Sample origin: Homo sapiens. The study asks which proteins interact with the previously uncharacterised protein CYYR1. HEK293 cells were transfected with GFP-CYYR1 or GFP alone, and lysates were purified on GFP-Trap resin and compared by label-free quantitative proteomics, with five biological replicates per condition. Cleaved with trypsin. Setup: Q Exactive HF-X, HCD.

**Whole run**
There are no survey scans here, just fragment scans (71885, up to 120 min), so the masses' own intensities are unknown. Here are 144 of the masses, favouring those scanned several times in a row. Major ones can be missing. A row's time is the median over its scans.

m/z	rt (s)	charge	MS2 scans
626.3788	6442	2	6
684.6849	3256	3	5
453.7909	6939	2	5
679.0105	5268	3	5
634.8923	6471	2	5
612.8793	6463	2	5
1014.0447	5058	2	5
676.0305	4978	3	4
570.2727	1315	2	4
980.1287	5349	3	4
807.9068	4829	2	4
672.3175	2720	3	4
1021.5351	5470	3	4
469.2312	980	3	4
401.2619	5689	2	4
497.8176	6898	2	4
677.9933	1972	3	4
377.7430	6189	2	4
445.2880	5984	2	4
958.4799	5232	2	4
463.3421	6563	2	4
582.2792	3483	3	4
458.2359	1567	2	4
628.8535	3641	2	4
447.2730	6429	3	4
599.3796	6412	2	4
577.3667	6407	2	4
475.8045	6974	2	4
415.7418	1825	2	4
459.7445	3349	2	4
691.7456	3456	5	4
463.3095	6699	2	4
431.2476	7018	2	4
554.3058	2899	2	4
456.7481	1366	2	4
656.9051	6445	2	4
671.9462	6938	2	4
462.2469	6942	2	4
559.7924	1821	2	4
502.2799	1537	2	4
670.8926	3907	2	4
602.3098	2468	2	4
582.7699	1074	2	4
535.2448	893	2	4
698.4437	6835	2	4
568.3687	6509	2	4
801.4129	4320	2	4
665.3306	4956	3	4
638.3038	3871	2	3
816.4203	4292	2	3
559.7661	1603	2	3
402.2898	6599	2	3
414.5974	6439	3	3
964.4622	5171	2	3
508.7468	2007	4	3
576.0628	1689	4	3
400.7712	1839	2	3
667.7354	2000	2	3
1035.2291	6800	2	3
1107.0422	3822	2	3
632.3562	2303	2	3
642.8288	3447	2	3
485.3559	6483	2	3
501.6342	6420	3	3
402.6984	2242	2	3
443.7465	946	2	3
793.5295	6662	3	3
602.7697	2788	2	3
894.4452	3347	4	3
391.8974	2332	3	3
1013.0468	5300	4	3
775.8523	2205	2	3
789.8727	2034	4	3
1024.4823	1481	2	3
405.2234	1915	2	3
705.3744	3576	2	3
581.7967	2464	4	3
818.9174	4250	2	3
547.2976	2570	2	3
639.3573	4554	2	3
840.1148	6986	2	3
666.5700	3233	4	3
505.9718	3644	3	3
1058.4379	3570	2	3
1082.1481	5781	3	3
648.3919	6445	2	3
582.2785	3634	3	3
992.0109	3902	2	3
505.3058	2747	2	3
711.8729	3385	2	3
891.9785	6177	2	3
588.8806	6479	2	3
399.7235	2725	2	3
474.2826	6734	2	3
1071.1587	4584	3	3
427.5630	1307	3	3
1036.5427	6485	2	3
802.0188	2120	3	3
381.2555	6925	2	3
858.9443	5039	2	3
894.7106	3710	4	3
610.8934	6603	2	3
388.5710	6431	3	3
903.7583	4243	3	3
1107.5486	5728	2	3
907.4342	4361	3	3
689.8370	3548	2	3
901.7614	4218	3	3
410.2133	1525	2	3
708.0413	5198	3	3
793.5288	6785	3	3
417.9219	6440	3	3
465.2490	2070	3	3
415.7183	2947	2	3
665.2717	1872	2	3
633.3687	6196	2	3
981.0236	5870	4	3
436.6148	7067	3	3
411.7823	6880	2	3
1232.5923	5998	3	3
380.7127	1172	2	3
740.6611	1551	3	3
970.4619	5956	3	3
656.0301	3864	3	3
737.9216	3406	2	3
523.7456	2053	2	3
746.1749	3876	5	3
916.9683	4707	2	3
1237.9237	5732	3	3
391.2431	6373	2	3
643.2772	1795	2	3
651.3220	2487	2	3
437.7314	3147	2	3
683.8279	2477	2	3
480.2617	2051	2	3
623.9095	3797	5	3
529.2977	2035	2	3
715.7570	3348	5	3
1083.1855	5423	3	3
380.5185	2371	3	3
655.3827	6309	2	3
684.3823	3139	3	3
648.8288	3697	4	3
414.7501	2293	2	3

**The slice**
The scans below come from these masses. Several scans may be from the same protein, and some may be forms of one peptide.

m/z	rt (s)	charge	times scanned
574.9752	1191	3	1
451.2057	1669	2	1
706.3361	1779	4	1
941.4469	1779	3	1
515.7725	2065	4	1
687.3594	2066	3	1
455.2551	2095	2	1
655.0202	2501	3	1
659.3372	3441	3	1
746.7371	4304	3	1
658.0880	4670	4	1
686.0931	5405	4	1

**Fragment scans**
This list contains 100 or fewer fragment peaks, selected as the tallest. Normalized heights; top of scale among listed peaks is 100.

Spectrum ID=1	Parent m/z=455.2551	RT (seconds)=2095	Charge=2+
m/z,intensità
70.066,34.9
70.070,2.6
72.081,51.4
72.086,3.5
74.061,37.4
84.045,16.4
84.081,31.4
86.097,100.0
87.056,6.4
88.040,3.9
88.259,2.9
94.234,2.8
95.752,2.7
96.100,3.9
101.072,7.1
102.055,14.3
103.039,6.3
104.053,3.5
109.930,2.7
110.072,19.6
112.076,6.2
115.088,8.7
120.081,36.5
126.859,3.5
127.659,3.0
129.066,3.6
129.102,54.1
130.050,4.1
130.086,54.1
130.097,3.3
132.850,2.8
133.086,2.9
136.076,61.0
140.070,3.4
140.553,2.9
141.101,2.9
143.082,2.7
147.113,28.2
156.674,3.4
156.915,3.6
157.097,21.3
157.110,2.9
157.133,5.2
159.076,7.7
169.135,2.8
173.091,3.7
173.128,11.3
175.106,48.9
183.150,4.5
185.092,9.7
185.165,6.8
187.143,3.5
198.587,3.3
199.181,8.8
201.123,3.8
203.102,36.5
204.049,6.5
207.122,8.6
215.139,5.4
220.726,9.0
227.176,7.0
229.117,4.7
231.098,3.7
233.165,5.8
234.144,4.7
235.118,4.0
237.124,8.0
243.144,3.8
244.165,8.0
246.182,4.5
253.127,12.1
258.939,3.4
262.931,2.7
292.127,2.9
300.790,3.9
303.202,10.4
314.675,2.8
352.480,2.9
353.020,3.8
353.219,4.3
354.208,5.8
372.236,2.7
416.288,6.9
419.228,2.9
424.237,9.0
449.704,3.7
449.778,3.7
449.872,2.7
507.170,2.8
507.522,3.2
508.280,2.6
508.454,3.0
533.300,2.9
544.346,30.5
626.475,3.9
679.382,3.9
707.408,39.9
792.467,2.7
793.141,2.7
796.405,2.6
Best match: none found

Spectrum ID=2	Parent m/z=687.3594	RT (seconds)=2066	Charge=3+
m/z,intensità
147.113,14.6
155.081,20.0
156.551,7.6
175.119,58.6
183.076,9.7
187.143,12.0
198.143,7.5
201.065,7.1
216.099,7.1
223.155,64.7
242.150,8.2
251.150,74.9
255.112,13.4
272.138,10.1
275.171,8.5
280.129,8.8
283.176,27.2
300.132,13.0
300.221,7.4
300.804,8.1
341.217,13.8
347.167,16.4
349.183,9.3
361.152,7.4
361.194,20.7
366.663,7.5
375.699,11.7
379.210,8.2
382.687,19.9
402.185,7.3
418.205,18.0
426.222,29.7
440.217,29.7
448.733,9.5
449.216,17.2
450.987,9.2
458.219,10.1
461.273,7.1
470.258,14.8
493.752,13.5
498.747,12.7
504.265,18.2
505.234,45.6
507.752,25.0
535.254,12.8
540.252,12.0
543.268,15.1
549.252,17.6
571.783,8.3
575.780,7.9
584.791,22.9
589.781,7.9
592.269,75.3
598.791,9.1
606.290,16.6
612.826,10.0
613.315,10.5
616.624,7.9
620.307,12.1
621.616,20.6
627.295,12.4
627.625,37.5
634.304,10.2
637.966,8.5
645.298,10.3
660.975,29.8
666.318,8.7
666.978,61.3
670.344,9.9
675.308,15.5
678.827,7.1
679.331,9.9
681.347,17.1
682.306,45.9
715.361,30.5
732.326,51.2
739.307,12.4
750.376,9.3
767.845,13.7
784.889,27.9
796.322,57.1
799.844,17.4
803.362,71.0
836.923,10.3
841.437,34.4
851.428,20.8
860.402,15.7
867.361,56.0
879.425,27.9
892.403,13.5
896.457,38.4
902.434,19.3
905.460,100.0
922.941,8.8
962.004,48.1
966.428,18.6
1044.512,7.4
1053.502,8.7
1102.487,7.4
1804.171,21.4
Best match: HLQISQEIGDRHGELTAR
Estimated confidence: very likely
Peak assignments: [(175.119, "y1"), (470.258, "y8++"), (612.826, "y11++"), (784.889, "y14++"), (841.437, "y15++"), (905.460, "y16++"), (962.004, "y17++"), (251.150, "b2"), (379.210, "b3"), (896.457, "y16-H2O++"), (361.194, "b3-H2O"), (223.155, "a2"), (681.347, "precursor-H2O+++")]

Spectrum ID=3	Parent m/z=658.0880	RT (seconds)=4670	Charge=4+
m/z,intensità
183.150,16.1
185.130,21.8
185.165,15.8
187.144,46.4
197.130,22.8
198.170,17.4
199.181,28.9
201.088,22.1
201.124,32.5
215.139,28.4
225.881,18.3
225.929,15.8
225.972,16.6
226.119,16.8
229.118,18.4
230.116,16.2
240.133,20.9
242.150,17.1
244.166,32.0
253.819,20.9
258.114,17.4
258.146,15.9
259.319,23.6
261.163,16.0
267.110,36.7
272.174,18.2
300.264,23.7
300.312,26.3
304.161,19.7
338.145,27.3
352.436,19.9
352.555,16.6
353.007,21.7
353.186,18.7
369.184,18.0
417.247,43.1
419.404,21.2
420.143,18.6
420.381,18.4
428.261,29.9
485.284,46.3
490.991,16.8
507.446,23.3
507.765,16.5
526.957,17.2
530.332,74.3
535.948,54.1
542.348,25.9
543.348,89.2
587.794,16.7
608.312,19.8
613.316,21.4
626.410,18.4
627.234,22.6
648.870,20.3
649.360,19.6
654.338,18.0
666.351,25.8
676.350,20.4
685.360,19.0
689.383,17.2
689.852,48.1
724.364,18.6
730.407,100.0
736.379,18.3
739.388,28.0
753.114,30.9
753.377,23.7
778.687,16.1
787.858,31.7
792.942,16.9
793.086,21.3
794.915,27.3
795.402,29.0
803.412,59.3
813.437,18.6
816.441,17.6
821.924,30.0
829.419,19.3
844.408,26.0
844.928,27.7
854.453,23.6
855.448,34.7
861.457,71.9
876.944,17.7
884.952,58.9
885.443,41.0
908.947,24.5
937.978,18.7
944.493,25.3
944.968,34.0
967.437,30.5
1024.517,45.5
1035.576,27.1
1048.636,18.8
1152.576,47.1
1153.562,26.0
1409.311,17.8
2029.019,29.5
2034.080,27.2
Best match: KENKELAEVAEHVQYMAELIER
Estimated confidence: near certain
Peak assignments: [(304.161, "y2"), (417.247, "y3"), (530.332, "y4"), (730.407, "y6"), (861.457, "y7"), (1024.517, "y8"), (1152.576, "y9"), (908.947, "y15++"), (753.377, "y19+++"), (258.146, "b2"), (813.437, "b7"), (689.852, "b12++"), (739.388, "b13++"), (803.412, "b14++"), (535.948, "b14+++"), (884.952, "b15++"), (240.133, "b2-H2O"), (794.915, "b14-NH3++"), (338.145, "int AEH")]

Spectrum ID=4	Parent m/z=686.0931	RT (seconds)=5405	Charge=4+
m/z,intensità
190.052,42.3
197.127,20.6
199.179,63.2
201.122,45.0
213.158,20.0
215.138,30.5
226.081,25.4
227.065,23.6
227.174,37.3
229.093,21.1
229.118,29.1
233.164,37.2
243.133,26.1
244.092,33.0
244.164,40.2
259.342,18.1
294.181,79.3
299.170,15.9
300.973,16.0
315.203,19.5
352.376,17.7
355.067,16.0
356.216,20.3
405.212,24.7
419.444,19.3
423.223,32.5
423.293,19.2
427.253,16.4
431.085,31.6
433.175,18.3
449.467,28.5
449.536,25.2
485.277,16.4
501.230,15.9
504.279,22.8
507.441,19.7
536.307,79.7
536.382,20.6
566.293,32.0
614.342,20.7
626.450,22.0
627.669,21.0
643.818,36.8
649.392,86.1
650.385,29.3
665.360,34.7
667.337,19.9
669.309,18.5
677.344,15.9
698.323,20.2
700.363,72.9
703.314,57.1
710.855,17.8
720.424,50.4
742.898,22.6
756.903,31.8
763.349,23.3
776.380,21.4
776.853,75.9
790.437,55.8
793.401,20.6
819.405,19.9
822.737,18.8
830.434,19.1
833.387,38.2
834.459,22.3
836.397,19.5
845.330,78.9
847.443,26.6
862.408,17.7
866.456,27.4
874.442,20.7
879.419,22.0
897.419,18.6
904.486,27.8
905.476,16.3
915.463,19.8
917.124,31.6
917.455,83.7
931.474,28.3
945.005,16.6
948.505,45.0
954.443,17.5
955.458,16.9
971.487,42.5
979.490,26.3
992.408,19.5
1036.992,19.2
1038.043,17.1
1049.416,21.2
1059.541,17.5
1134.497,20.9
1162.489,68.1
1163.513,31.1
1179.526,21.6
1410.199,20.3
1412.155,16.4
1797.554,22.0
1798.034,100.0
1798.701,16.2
Best match: DQNRDTDFGLKDFLQNNALLEFK
Estimated confidence: near certain
Peak assignments: [(294.181, "y2"), (423.223, "y3"), (536.307, "y4"), (649.392, "y5"), (720.424, "y6"), (834.459, "y7"), (948.505, "y8"), (790.437, "y13++"), (244.092, "b2"), (845.330, "b7"), (992.408, "b8"), (1049.416, "b9"), (1162.489, "b10"), (703.314, "b12++"), (776.853, "b13++"), (833.387, "b14++"), (897.419, "b15++"), (954.443, "b16++"), (698.323, "b18+++"), (405.212, "y3-H2O"), (931.474, "y8-NH3"), (1059.541, "y9-NH3"), (866.456, "y15-H2O++"), (226.081, "b2-H2O"), (227.065, "b2-NH3"), (299.170, "int NAL"), (356.216, "int LLE"), (427.253, "int ALLE"), (504.279, "int LKDF")]

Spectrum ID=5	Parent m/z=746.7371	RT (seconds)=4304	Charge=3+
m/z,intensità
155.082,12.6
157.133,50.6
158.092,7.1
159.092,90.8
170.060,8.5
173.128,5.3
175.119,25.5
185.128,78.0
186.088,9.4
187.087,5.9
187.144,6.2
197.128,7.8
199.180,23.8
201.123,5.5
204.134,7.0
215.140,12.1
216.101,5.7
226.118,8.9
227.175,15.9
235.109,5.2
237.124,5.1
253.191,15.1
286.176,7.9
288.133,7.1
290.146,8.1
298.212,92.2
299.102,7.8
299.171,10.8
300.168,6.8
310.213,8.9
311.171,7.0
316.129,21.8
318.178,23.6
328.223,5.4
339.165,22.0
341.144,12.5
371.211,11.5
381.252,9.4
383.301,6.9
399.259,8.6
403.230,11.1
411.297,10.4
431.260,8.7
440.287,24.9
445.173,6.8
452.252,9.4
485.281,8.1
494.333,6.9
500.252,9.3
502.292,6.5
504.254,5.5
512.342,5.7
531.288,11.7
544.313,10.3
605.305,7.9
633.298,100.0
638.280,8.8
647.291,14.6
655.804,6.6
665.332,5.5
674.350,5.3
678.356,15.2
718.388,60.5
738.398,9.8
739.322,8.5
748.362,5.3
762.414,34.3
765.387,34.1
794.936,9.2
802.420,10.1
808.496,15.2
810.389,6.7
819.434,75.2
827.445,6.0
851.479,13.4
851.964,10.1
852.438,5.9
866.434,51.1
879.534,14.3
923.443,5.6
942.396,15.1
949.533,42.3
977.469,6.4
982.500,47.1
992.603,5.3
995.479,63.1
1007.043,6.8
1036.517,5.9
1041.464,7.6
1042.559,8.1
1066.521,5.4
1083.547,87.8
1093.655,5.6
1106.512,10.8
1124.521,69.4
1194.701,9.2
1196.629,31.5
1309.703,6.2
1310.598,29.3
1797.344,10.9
Best match: GPADPVLLQAQVQEGFGSLRR
Estimated confidence: very likely
Peak assignments: [(175.119, "y1"), (674.350, "y12++"), (738.398, "y13++"), (794.936, "y14++"), (851.479, "y15++"), (949.533, "y17++"), (1007.043, "y18++"), (1042.559, "y19++"), (155.082, "b2"), (226.118, "b3"), (341.144, "b4"), (158.092, "y1-NH3"), (718.388, "y6-NH3"), (452.252, "y8-H2O++")]
Looks chimeric with: ALLITYGPYAINGK, 2+, precursor 747.42. Ions: b2 185.128, y2 204.134, b3 298.212, y3 318.178, b4 411.297, y4 431.260, b5 512.342, y7 762.414, y8 819.434, y9 982.500, y10 1083.547, y11 1196.629

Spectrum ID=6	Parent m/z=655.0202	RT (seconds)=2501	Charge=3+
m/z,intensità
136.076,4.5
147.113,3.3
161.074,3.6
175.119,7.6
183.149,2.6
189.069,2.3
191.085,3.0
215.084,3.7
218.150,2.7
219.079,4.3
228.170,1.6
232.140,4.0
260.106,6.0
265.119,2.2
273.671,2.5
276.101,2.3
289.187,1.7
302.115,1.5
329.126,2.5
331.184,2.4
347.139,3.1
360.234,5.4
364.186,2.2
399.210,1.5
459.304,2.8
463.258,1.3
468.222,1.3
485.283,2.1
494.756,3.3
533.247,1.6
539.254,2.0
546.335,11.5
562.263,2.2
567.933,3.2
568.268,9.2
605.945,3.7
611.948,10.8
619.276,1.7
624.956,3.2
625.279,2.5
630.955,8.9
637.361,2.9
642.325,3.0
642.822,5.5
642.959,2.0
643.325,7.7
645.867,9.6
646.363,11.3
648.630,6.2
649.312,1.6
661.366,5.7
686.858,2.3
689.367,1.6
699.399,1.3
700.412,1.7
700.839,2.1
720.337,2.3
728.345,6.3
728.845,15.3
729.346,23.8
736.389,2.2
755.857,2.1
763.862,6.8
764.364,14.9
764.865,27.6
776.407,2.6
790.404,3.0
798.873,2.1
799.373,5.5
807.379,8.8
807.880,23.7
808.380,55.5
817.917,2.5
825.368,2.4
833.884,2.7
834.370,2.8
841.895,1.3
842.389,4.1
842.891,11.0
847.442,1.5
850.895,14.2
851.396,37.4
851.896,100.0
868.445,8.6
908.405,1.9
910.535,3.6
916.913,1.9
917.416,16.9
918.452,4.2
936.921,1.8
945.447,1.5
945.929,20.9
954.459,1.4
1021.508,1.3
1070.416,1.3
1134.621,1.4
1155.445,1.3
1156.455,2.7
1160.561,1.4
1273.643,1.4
Best match: KVTYVVIGDGRDEEIAAK
Estimated confidence: very likely
Peak assignments: [(147.113, "y1"), (218.150, "y2"), (289.187, "y3"), (494.756, "y9++"), (1160.561, "y11"), (1273.643, "y12"), (686.858, "y13++"), (736.389, "y14++"), (817.917, "y15++"), (868.445, "y16++"), (228.170, "b2"), (643.325, "y6-NH3"), (136.076, "Y immonium")]

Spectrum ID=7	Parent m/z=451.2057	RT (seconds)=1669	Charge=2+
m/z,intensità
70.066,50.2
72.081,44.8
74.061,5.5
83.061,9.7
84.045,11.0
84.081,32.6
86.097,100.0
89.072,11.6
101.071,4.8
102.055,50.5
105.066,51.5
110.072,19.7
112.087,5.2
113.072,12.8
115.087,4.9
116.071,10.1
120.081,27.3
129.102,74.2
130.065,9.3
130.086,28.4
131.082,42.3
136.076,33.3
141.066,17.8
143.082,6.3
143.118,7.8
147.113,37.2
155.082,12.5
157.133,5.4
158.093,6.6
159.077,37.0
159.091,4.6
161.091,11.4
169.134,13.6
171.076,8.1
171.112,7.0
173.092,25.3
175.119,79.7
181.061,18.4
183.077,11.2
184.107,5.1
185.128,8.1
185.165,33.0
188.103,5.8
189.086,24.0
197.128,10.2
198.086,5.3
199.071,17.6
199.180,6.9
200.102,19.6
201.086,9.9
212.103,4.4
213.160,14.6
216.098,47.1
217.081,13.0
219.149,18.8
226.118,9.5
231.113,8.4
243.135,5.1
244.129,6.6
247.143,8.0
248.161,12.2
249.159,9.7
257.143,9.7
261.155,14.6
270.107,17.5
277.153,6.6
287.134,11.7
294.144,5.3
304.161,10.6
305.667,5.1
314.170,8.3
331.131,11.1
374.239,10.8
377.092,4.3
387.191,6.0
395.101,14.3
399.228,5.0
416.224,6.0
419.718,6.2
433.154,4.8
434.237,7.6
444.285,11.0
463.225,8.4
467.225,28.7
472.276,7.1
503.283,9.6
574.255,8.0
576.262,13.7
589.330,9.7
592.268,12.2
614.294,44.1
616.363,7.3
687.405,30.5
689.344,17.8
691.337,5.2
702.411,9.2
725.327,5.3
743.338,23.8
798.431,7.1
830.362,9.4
Best match: ASEFYER
Estimated confidence: near certain
Peak assignments: [(175.119, "y1"), (304.161, "y2"), (467.225, "y3"), (614.294, "y4"), (743.338, "y5"), (830.362, "y6"), (159.077, "b2"), (158.093, "y1-NH3"), (287.134, "y2-NH3"), (725.327, "y5-H2O"), (141.066, "b2-H2O"), (270.107, "b3-H2O"), (131.082, "a2"), (84.045, "E-H2O immonium"), (102.055, "E immonium"), (112.087, "R-NH3 immonium"), (120.081, "F immonium"), (136.076, "Y immonium")]

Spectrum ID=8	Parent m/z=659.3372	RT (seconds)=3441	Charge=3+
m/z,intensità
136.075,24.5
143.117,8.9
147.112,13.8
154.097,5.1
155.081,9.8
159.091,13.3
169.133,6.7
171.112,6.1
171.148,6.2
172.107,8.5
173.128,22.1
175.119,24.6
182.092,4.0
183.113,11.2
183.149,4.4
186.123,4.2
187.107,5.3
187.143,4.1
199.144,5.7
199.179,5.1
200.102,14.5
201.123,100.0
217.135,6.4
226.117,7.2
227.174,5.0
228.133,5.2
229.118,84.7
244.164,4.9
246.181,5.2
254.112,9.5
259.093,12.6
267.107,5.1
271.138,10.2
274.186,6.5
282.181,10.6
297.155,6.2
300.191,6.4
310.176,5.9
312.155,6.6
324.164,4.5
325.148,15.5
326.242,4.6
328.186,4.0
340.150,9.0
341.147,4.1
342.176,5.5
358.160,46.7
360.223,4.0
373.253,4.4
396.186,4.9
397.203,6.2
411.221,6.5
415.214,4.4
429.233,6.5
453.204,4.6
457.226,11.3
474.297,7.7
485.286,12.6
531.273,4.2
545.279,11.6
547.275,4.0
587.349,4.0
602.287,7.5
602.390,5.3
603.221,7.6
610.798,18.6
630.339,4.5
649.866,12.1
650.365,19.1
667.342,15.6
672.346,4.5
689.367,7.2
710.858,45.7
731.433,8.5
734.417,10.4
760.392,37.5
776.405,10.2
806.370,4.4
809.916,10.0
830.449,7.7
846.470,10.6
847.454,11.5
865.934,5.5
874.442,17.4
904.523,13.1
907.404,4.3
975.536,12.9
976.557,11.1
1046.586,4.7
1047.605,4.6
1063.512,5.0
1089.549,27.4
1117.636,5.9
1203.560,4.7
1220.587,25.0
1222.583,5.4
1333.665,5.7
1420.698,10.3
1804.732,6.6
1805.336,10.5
Best match: VEEVVSLMNEDEKTVVR
Estimated confidence: near certain
Peak assignments: [(175.119, "y1"), (274.186, "y2"), (373.253, "y3"), (474.297, "y4"), (602.390, "y5"), (731.433, "y6"), (846.470, "y7"), (1089.549, "y9"), (545.279, "y9++"), (1220.587, "y10"), (610.798, "y10++"), (1333.665, "y11"), (667.342, "y11++"), (1420.698, "y12"), (710.858, "y12++"), (760.392, "y13++"), (809.916, "y14++"), (874.442, "y15++"), (229.118, "b2"), (358.160, "b3"), (457.226, "b4"), (415.214, "y7-NH3++"), (1203.560, "y10-NH3"), (602.287, "y10-NH3++"), (865.934, "y15-NH3++"), (340.150, "b3-H2O"), (201.123, "a2"), (429.233, "a4"), (171.148, "int VV-CO"), (187.107, "int VS"), (199.144, "int VV"), (259.093, "int EE"), (282.181, "int VSL-H2O"), (300.191, "int VSL"), (310.176, "int EVV-H2O"), (328.186, "int EVV")]

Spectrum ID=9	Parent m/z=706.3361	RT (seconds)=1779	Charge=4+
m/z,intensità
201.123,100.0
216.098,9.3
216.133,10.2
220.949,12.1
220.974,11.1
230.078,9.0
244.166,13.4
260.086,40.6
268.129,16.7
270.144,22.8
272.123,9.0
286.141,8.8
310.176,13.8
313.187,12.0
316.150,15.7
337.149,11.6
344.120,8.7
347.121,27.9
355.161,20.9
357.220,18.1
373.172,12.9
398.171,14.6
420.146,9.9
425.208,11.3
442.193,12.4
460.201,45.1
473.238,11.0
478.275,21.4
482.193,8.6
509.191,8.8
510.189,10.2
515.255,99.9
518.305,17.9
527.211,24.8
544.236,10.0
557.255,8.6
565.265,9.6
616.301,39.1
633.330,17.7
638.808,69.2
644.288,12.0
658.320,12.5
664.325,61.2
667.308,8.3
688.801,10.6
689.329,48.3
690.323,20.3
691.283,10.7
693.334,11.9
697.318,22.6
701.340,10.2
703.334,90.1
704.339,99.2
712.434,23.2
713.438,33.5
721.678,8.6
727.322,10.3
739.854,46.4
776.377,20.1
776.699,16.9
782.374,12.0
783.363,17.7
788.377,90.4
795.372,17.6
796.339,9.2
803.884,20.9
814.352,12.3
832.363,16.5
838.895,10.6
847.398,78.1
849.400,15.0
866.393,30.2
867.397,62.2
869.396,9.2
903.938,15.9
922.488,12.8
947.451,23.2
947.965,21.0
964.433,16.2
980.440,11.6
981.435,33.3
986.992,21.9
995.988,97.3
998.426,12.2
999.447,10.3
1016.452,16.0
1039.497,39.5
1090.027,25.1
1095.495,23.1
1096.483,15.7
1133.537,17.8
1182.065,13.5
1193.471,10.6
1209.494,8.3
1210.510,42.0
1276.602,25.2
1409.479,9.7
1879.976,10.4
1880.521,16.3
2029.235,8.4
Best match: LSSGDPSTSPSLSQTTPSKDTDDQSRK
Estimated confidence: near certain
Peak assignments: [(518.305, "y4"), (633.330, "y5"), (849.400, "y7"), (425.208, "y7++"), (964.433, "y8"), (1276.602, "y11"), (638.808, "y11++"), (689.329, "y12++"), (739.854, "y13++"), (803.884, "y14++"), (847.398, "y15++"), (565.265, "y15+++"), (903.938, "y16++"), (947.451, "y17++"), (995.988, "y18++"), (664.325, "y18+++"), (1039.497, "y19++"), (693.334, "y19+++"), (1090.027, "y20++"), (1133.537, "y21++"), (1182.065, "y22++"), (788.377, "y22+++"), (201.123, "b2"), (460.201, "b5"), (557.255, "b6"), (644.288, "b7"), (832.363, "b9"), (1016.452, "b11"), (1095.495, "b22++"), (616.301, "y5-NH3"), (795.372, "y14-NH3++"), (838.895, "y15-NH3++"), (270.144, "b3-H2O"), (442.193, "b5-H2O"), (727.322, "b8-H2O"), (814.352, "b9-H2O"), (998.426, "b11-H2O"), (216.098, "int SQ"), (216.133, "int SK"), (260.086, "int SGD"), (272.123, "int SPS"), (313.187, "int PSK"), (347.121, "int SSGD"), (373.172, "int PSTS")]
Looks chimeric with: SLDNNYSTPNER, 2+, precursor 705.32. Ions: b3 316.150, y4 515.255, b5 544.236, y6 703.334, y7 866.393, y8 980.440

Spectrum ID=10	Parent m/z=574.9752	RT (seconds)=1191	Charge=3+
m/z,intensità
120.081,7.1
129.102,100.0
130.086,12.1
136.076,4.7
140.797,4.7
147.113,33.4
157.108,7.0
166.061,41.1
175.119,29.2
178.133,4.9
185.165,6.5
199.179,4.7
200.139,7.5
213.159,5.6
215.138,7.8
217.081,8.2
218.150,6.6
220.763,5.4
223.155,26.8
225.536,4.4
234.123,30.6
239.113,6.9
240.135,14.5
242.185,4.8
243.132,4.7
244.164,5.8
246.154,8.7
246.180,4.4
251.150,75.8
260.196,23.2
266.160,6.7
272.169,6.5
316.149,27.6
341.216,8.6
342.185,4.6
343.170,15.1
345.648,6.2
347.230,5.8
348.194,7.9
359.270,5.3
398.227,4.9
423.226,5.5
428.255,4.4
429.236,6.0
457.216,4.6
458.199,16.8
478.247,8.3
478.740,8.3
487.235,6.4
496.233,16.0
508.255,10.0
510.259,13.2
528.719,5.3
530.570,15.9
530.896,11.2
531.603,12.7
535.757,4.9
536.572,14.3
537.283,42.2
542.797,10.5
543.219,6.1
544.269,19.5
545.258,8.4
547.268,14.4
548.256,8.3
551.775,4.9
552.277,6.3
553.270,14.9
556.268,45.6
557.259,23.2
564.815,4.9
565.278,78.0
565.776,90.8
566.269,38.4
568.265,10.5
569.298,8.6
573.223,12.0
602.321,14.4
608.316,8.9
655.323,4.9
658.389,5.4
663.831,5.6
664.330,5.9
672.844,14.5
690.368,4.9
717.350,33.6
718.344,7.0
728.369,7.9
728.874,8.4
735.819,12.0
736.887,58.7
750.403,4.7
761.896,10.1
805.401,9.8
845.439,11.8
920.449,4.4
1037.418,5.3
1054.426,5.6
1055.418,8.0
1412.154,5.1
Best match: LHKEIEQKDNEIAR
Estimated confidence: near certain
Peak assignments: [(175.119, "y1"), (246.154, "y2"), (602.321, "y5"), (717.350, "y6"), (845.439, "y7"), (423.226, "y7++"), (551.775, "y9++"), (608.316, "y10++"), (672.844, "y11++"), (736.887, "y12++"), (251.150, "b2"), (750.403, "b6"), (157.108, "y1-H2O"), (478.247, "y8-H2O++"), (478.740, "y8-NH3++"), (663.831, "y11-H2O++"), (664.330, "y11-NH3++"), (728.369, "y12-NH3++"), (223.155, "a2"), (569.298, "precursor-NH3+++"), (552.277, "y9++ M+1"), (728.874, "y12-NH3++ M+1")]

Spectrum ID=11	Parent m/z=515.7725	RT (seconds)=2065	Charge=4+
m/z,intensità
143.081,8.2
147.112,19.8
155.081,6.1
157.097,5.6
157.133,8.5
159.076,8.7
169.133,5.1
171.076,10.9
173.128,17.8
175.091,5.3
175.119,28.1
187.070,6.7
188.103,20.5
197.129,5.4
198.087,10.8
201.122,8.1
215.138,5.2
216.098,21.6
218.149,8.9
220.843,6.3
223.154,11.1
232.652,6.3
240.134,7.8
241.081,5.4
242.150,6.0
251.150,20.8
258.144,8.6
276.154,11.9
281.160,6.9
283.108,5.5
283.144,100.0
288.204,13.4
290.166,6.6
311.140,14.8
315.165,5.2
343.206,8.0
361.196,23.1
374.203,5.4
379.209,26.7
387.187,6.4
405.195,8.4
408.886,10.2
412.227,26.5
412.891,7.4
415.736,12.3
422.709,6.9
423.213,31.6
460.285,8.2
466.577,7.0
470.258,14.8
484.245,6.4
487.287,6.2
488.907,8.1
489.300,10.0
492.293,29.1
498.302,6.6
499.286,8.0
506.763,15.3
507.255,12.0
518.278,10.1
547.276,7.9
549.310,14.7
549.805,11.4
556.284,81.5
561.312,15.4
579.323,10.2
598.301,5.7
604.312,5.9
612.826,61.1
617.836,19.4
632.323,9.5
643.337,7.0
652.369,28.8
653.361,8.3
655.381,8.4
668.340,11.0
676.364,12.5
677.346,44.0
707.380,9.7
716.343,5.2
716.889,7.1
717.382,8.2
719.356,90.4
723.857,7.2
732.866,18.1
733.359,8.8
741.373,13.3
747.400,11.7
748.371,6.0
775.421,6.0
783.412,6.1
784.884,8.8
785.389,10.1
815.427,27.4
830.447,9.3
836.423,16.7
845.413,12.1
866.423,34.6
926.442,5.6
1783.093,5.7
The same neutral mass as scan 2, in a different charge state and at about the same time. Shared peaks include that scan's b2, b3, y1, y8++, y11++ and y14++.
Best match: HLQISQEIGDRHGELTAR
Estimated confidence: near certain
Peak assignments: [(175.119, "y1"), (460.285, "y4"), (783.412, "y7"), (470.258, "y8++"), (556.284, "y10++"), (612.826, "y11++"), (408.886, "y11+++"), (677.346, "y12++"), (741.373, "y13++"), (784.884, "y14++"), (251.150, "b2"), (379.209, "b3"), (492.293, "b4"), (579.323, "b5"), (290.166, "b5++"), (707.380, "b6"), (836.423, "b7"), (315.165, "y6-NH3++"), (547.276, "y10-H2O++"), (604.312, "y11-NH3++"), (668.340, "y12-H2O++"), (732.866, "y13-NH3++"), (361.196, "b3-H2O"), (561.312, "b5-H2O"), (281.160, "b5-H2O++"), (223.154, "a2"), (785.389, "y14++ M+1")]
Looks chimeric with: YFSNIEEK, 2+, precursor 515.25. Ions: y1 147.112, y2 276.154, b2 311.140, y3 405.195, y4 518.278, y5 632.323, y6 719.356, y7 866.423

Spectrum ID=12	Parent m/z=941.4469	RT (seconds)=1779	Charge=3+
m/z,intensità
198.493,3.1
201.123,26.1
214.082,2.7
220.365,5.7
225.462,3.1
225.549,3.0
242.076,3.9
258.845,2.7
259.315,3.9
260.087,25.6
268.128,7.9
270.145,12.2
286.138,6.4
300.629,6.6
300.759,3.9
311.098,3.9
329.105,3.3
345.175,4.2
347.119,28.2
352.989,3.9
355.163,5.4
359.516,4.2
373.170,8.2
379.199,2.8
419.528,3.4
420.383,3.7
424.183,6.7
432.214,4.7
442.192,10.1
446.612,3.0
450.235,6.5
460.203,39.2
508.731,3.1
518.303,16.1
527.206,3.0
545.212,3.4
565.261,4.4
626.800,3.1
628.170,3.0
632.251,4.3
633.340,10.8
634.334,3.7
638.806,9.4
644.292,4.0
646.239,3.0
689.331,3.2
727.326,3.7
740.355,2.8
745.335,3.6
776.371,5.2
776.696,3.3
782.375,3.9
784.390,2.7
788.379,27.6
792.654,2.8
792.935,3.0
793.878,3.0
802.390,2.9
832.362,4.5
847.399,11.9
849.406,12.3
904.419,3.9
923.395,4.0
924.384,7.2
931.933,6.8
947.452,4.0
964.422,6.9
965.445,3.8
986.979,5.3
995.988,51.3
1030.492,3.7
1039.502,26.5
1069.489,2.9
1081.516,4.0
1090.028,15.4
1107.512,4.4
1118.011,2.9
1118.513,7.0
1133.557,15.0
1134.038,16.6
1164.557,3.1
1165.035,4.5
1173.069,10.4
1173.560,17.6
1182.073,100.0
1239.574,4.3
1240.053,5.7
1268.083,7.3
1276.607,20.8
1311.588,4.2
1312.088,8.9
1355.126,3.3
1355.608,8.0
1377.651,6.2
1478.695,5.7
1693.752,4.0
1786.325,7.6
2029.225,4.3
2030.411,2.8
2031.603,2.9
Same neutral mass as scan 9, in a different charge state and at about the same time. The peaks in common include that scan's y12++, y15++, y17++, y18++, y19++, y20++, y21++ and y22++.
Best match: LSSGDPSTSPSLSQTTPSKDTDDQSRK
Estimated confidence: near certain
Peak assignments: [(518.303, "y4"), (633.340, "y5"), (849.406, "y7"), (964.422, "y8"), (1276.607, "y11"), (638.806, "y11++"), (1377.651, "y12"), (689.331, "y12++"), (1478.695, "y13"), (847.399, "y15++"), (947.452, "y17++"), (995.988, "y18++"), (1039.502, "y19++"), (1090.028, "y20++"), (1133.557, "y21++"), (1182.073, "y22++"), (1239.574, "y23++"), (1268.083, "y24++"), (1311.588, "y25++"), (1355.126, "y26++"), (201.123, "b2"), (345.175, "b4"), (460.203, "b5"), (644.292, "b7"), (745.335, "b8"), (832.362, "b9"), (986.979, "y18-H2O++"), (1030.492, "y19-H2O++"), (1081.516, "y20-NH3++"), (1173.069, "y22-H2O++"), (1173.560, "y22-NH3++"), (270.145, "b3-H2O"), (442.192, "b5-H2O"), (727.326, "b8-H2O"), (242.076, "int SGD-H2O"), (260.087, "int SGD"), (268.128, "int PST-H2O"), (286.138, "int PST"), (347.119, "int SSGD"), (373.170, "int PSTS"), (1312.088, "y25++ M+1")]

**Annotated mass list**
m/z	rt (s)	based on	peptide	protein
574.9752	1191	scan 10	LHKEIEQKDNEIAR	GMNN
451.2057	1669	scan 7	ASEFYER	GPSM1
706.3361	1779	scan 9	LSSGDPSTSPSLSQTTPSKDTDDQSRK	EYA3
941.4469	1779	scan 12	LSSGDPSTSPSLSQTTPSKDTDDQSRK	EYA3
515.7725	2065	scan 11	HLQISQEIGDRHGELTAR	GPSM1
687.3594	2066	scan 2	HLQISQEIGDRHGELTAR	GPSM1
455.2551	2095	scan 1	no label	-
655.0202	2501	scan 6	KVTYVVIGDGRDEEIAAK	EYA3
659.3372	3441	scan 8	VEEVVSLMNEDEKTVVR	IKBKB
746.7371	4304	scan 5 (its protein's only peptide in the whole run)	GPADPVLLQAQVQEGFGSLRR	SAC3D1 (rests on one peptide)
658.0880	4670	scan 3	KENKELAEVAEHVQYMAELIER	GMNN
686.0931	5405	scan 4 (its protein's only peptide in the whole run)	DQNRDTDFGLKDFLQNNALLEFK	GPSM2 (rests on one peptide)

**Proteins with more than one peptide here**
- Scans 2, 7 and 11: 2 peptides of G-protein-signaling modulator 1 (GPSM1, Q86YR5). These scans cover residues 188-194 and 355-372 of its 675 residues.
- Scans 3 and 10: 2 peptides of Geminin (GMNN, O75496). These scans cover residues 120-133 and 136-157 of its 209 residues.
- Scans 6, 9 and 12: 2 peptides of Protein phosphatase EYA3 (EYA3, Q99504). These scans cover residues 254-280 and 529-546 of its 573 residues.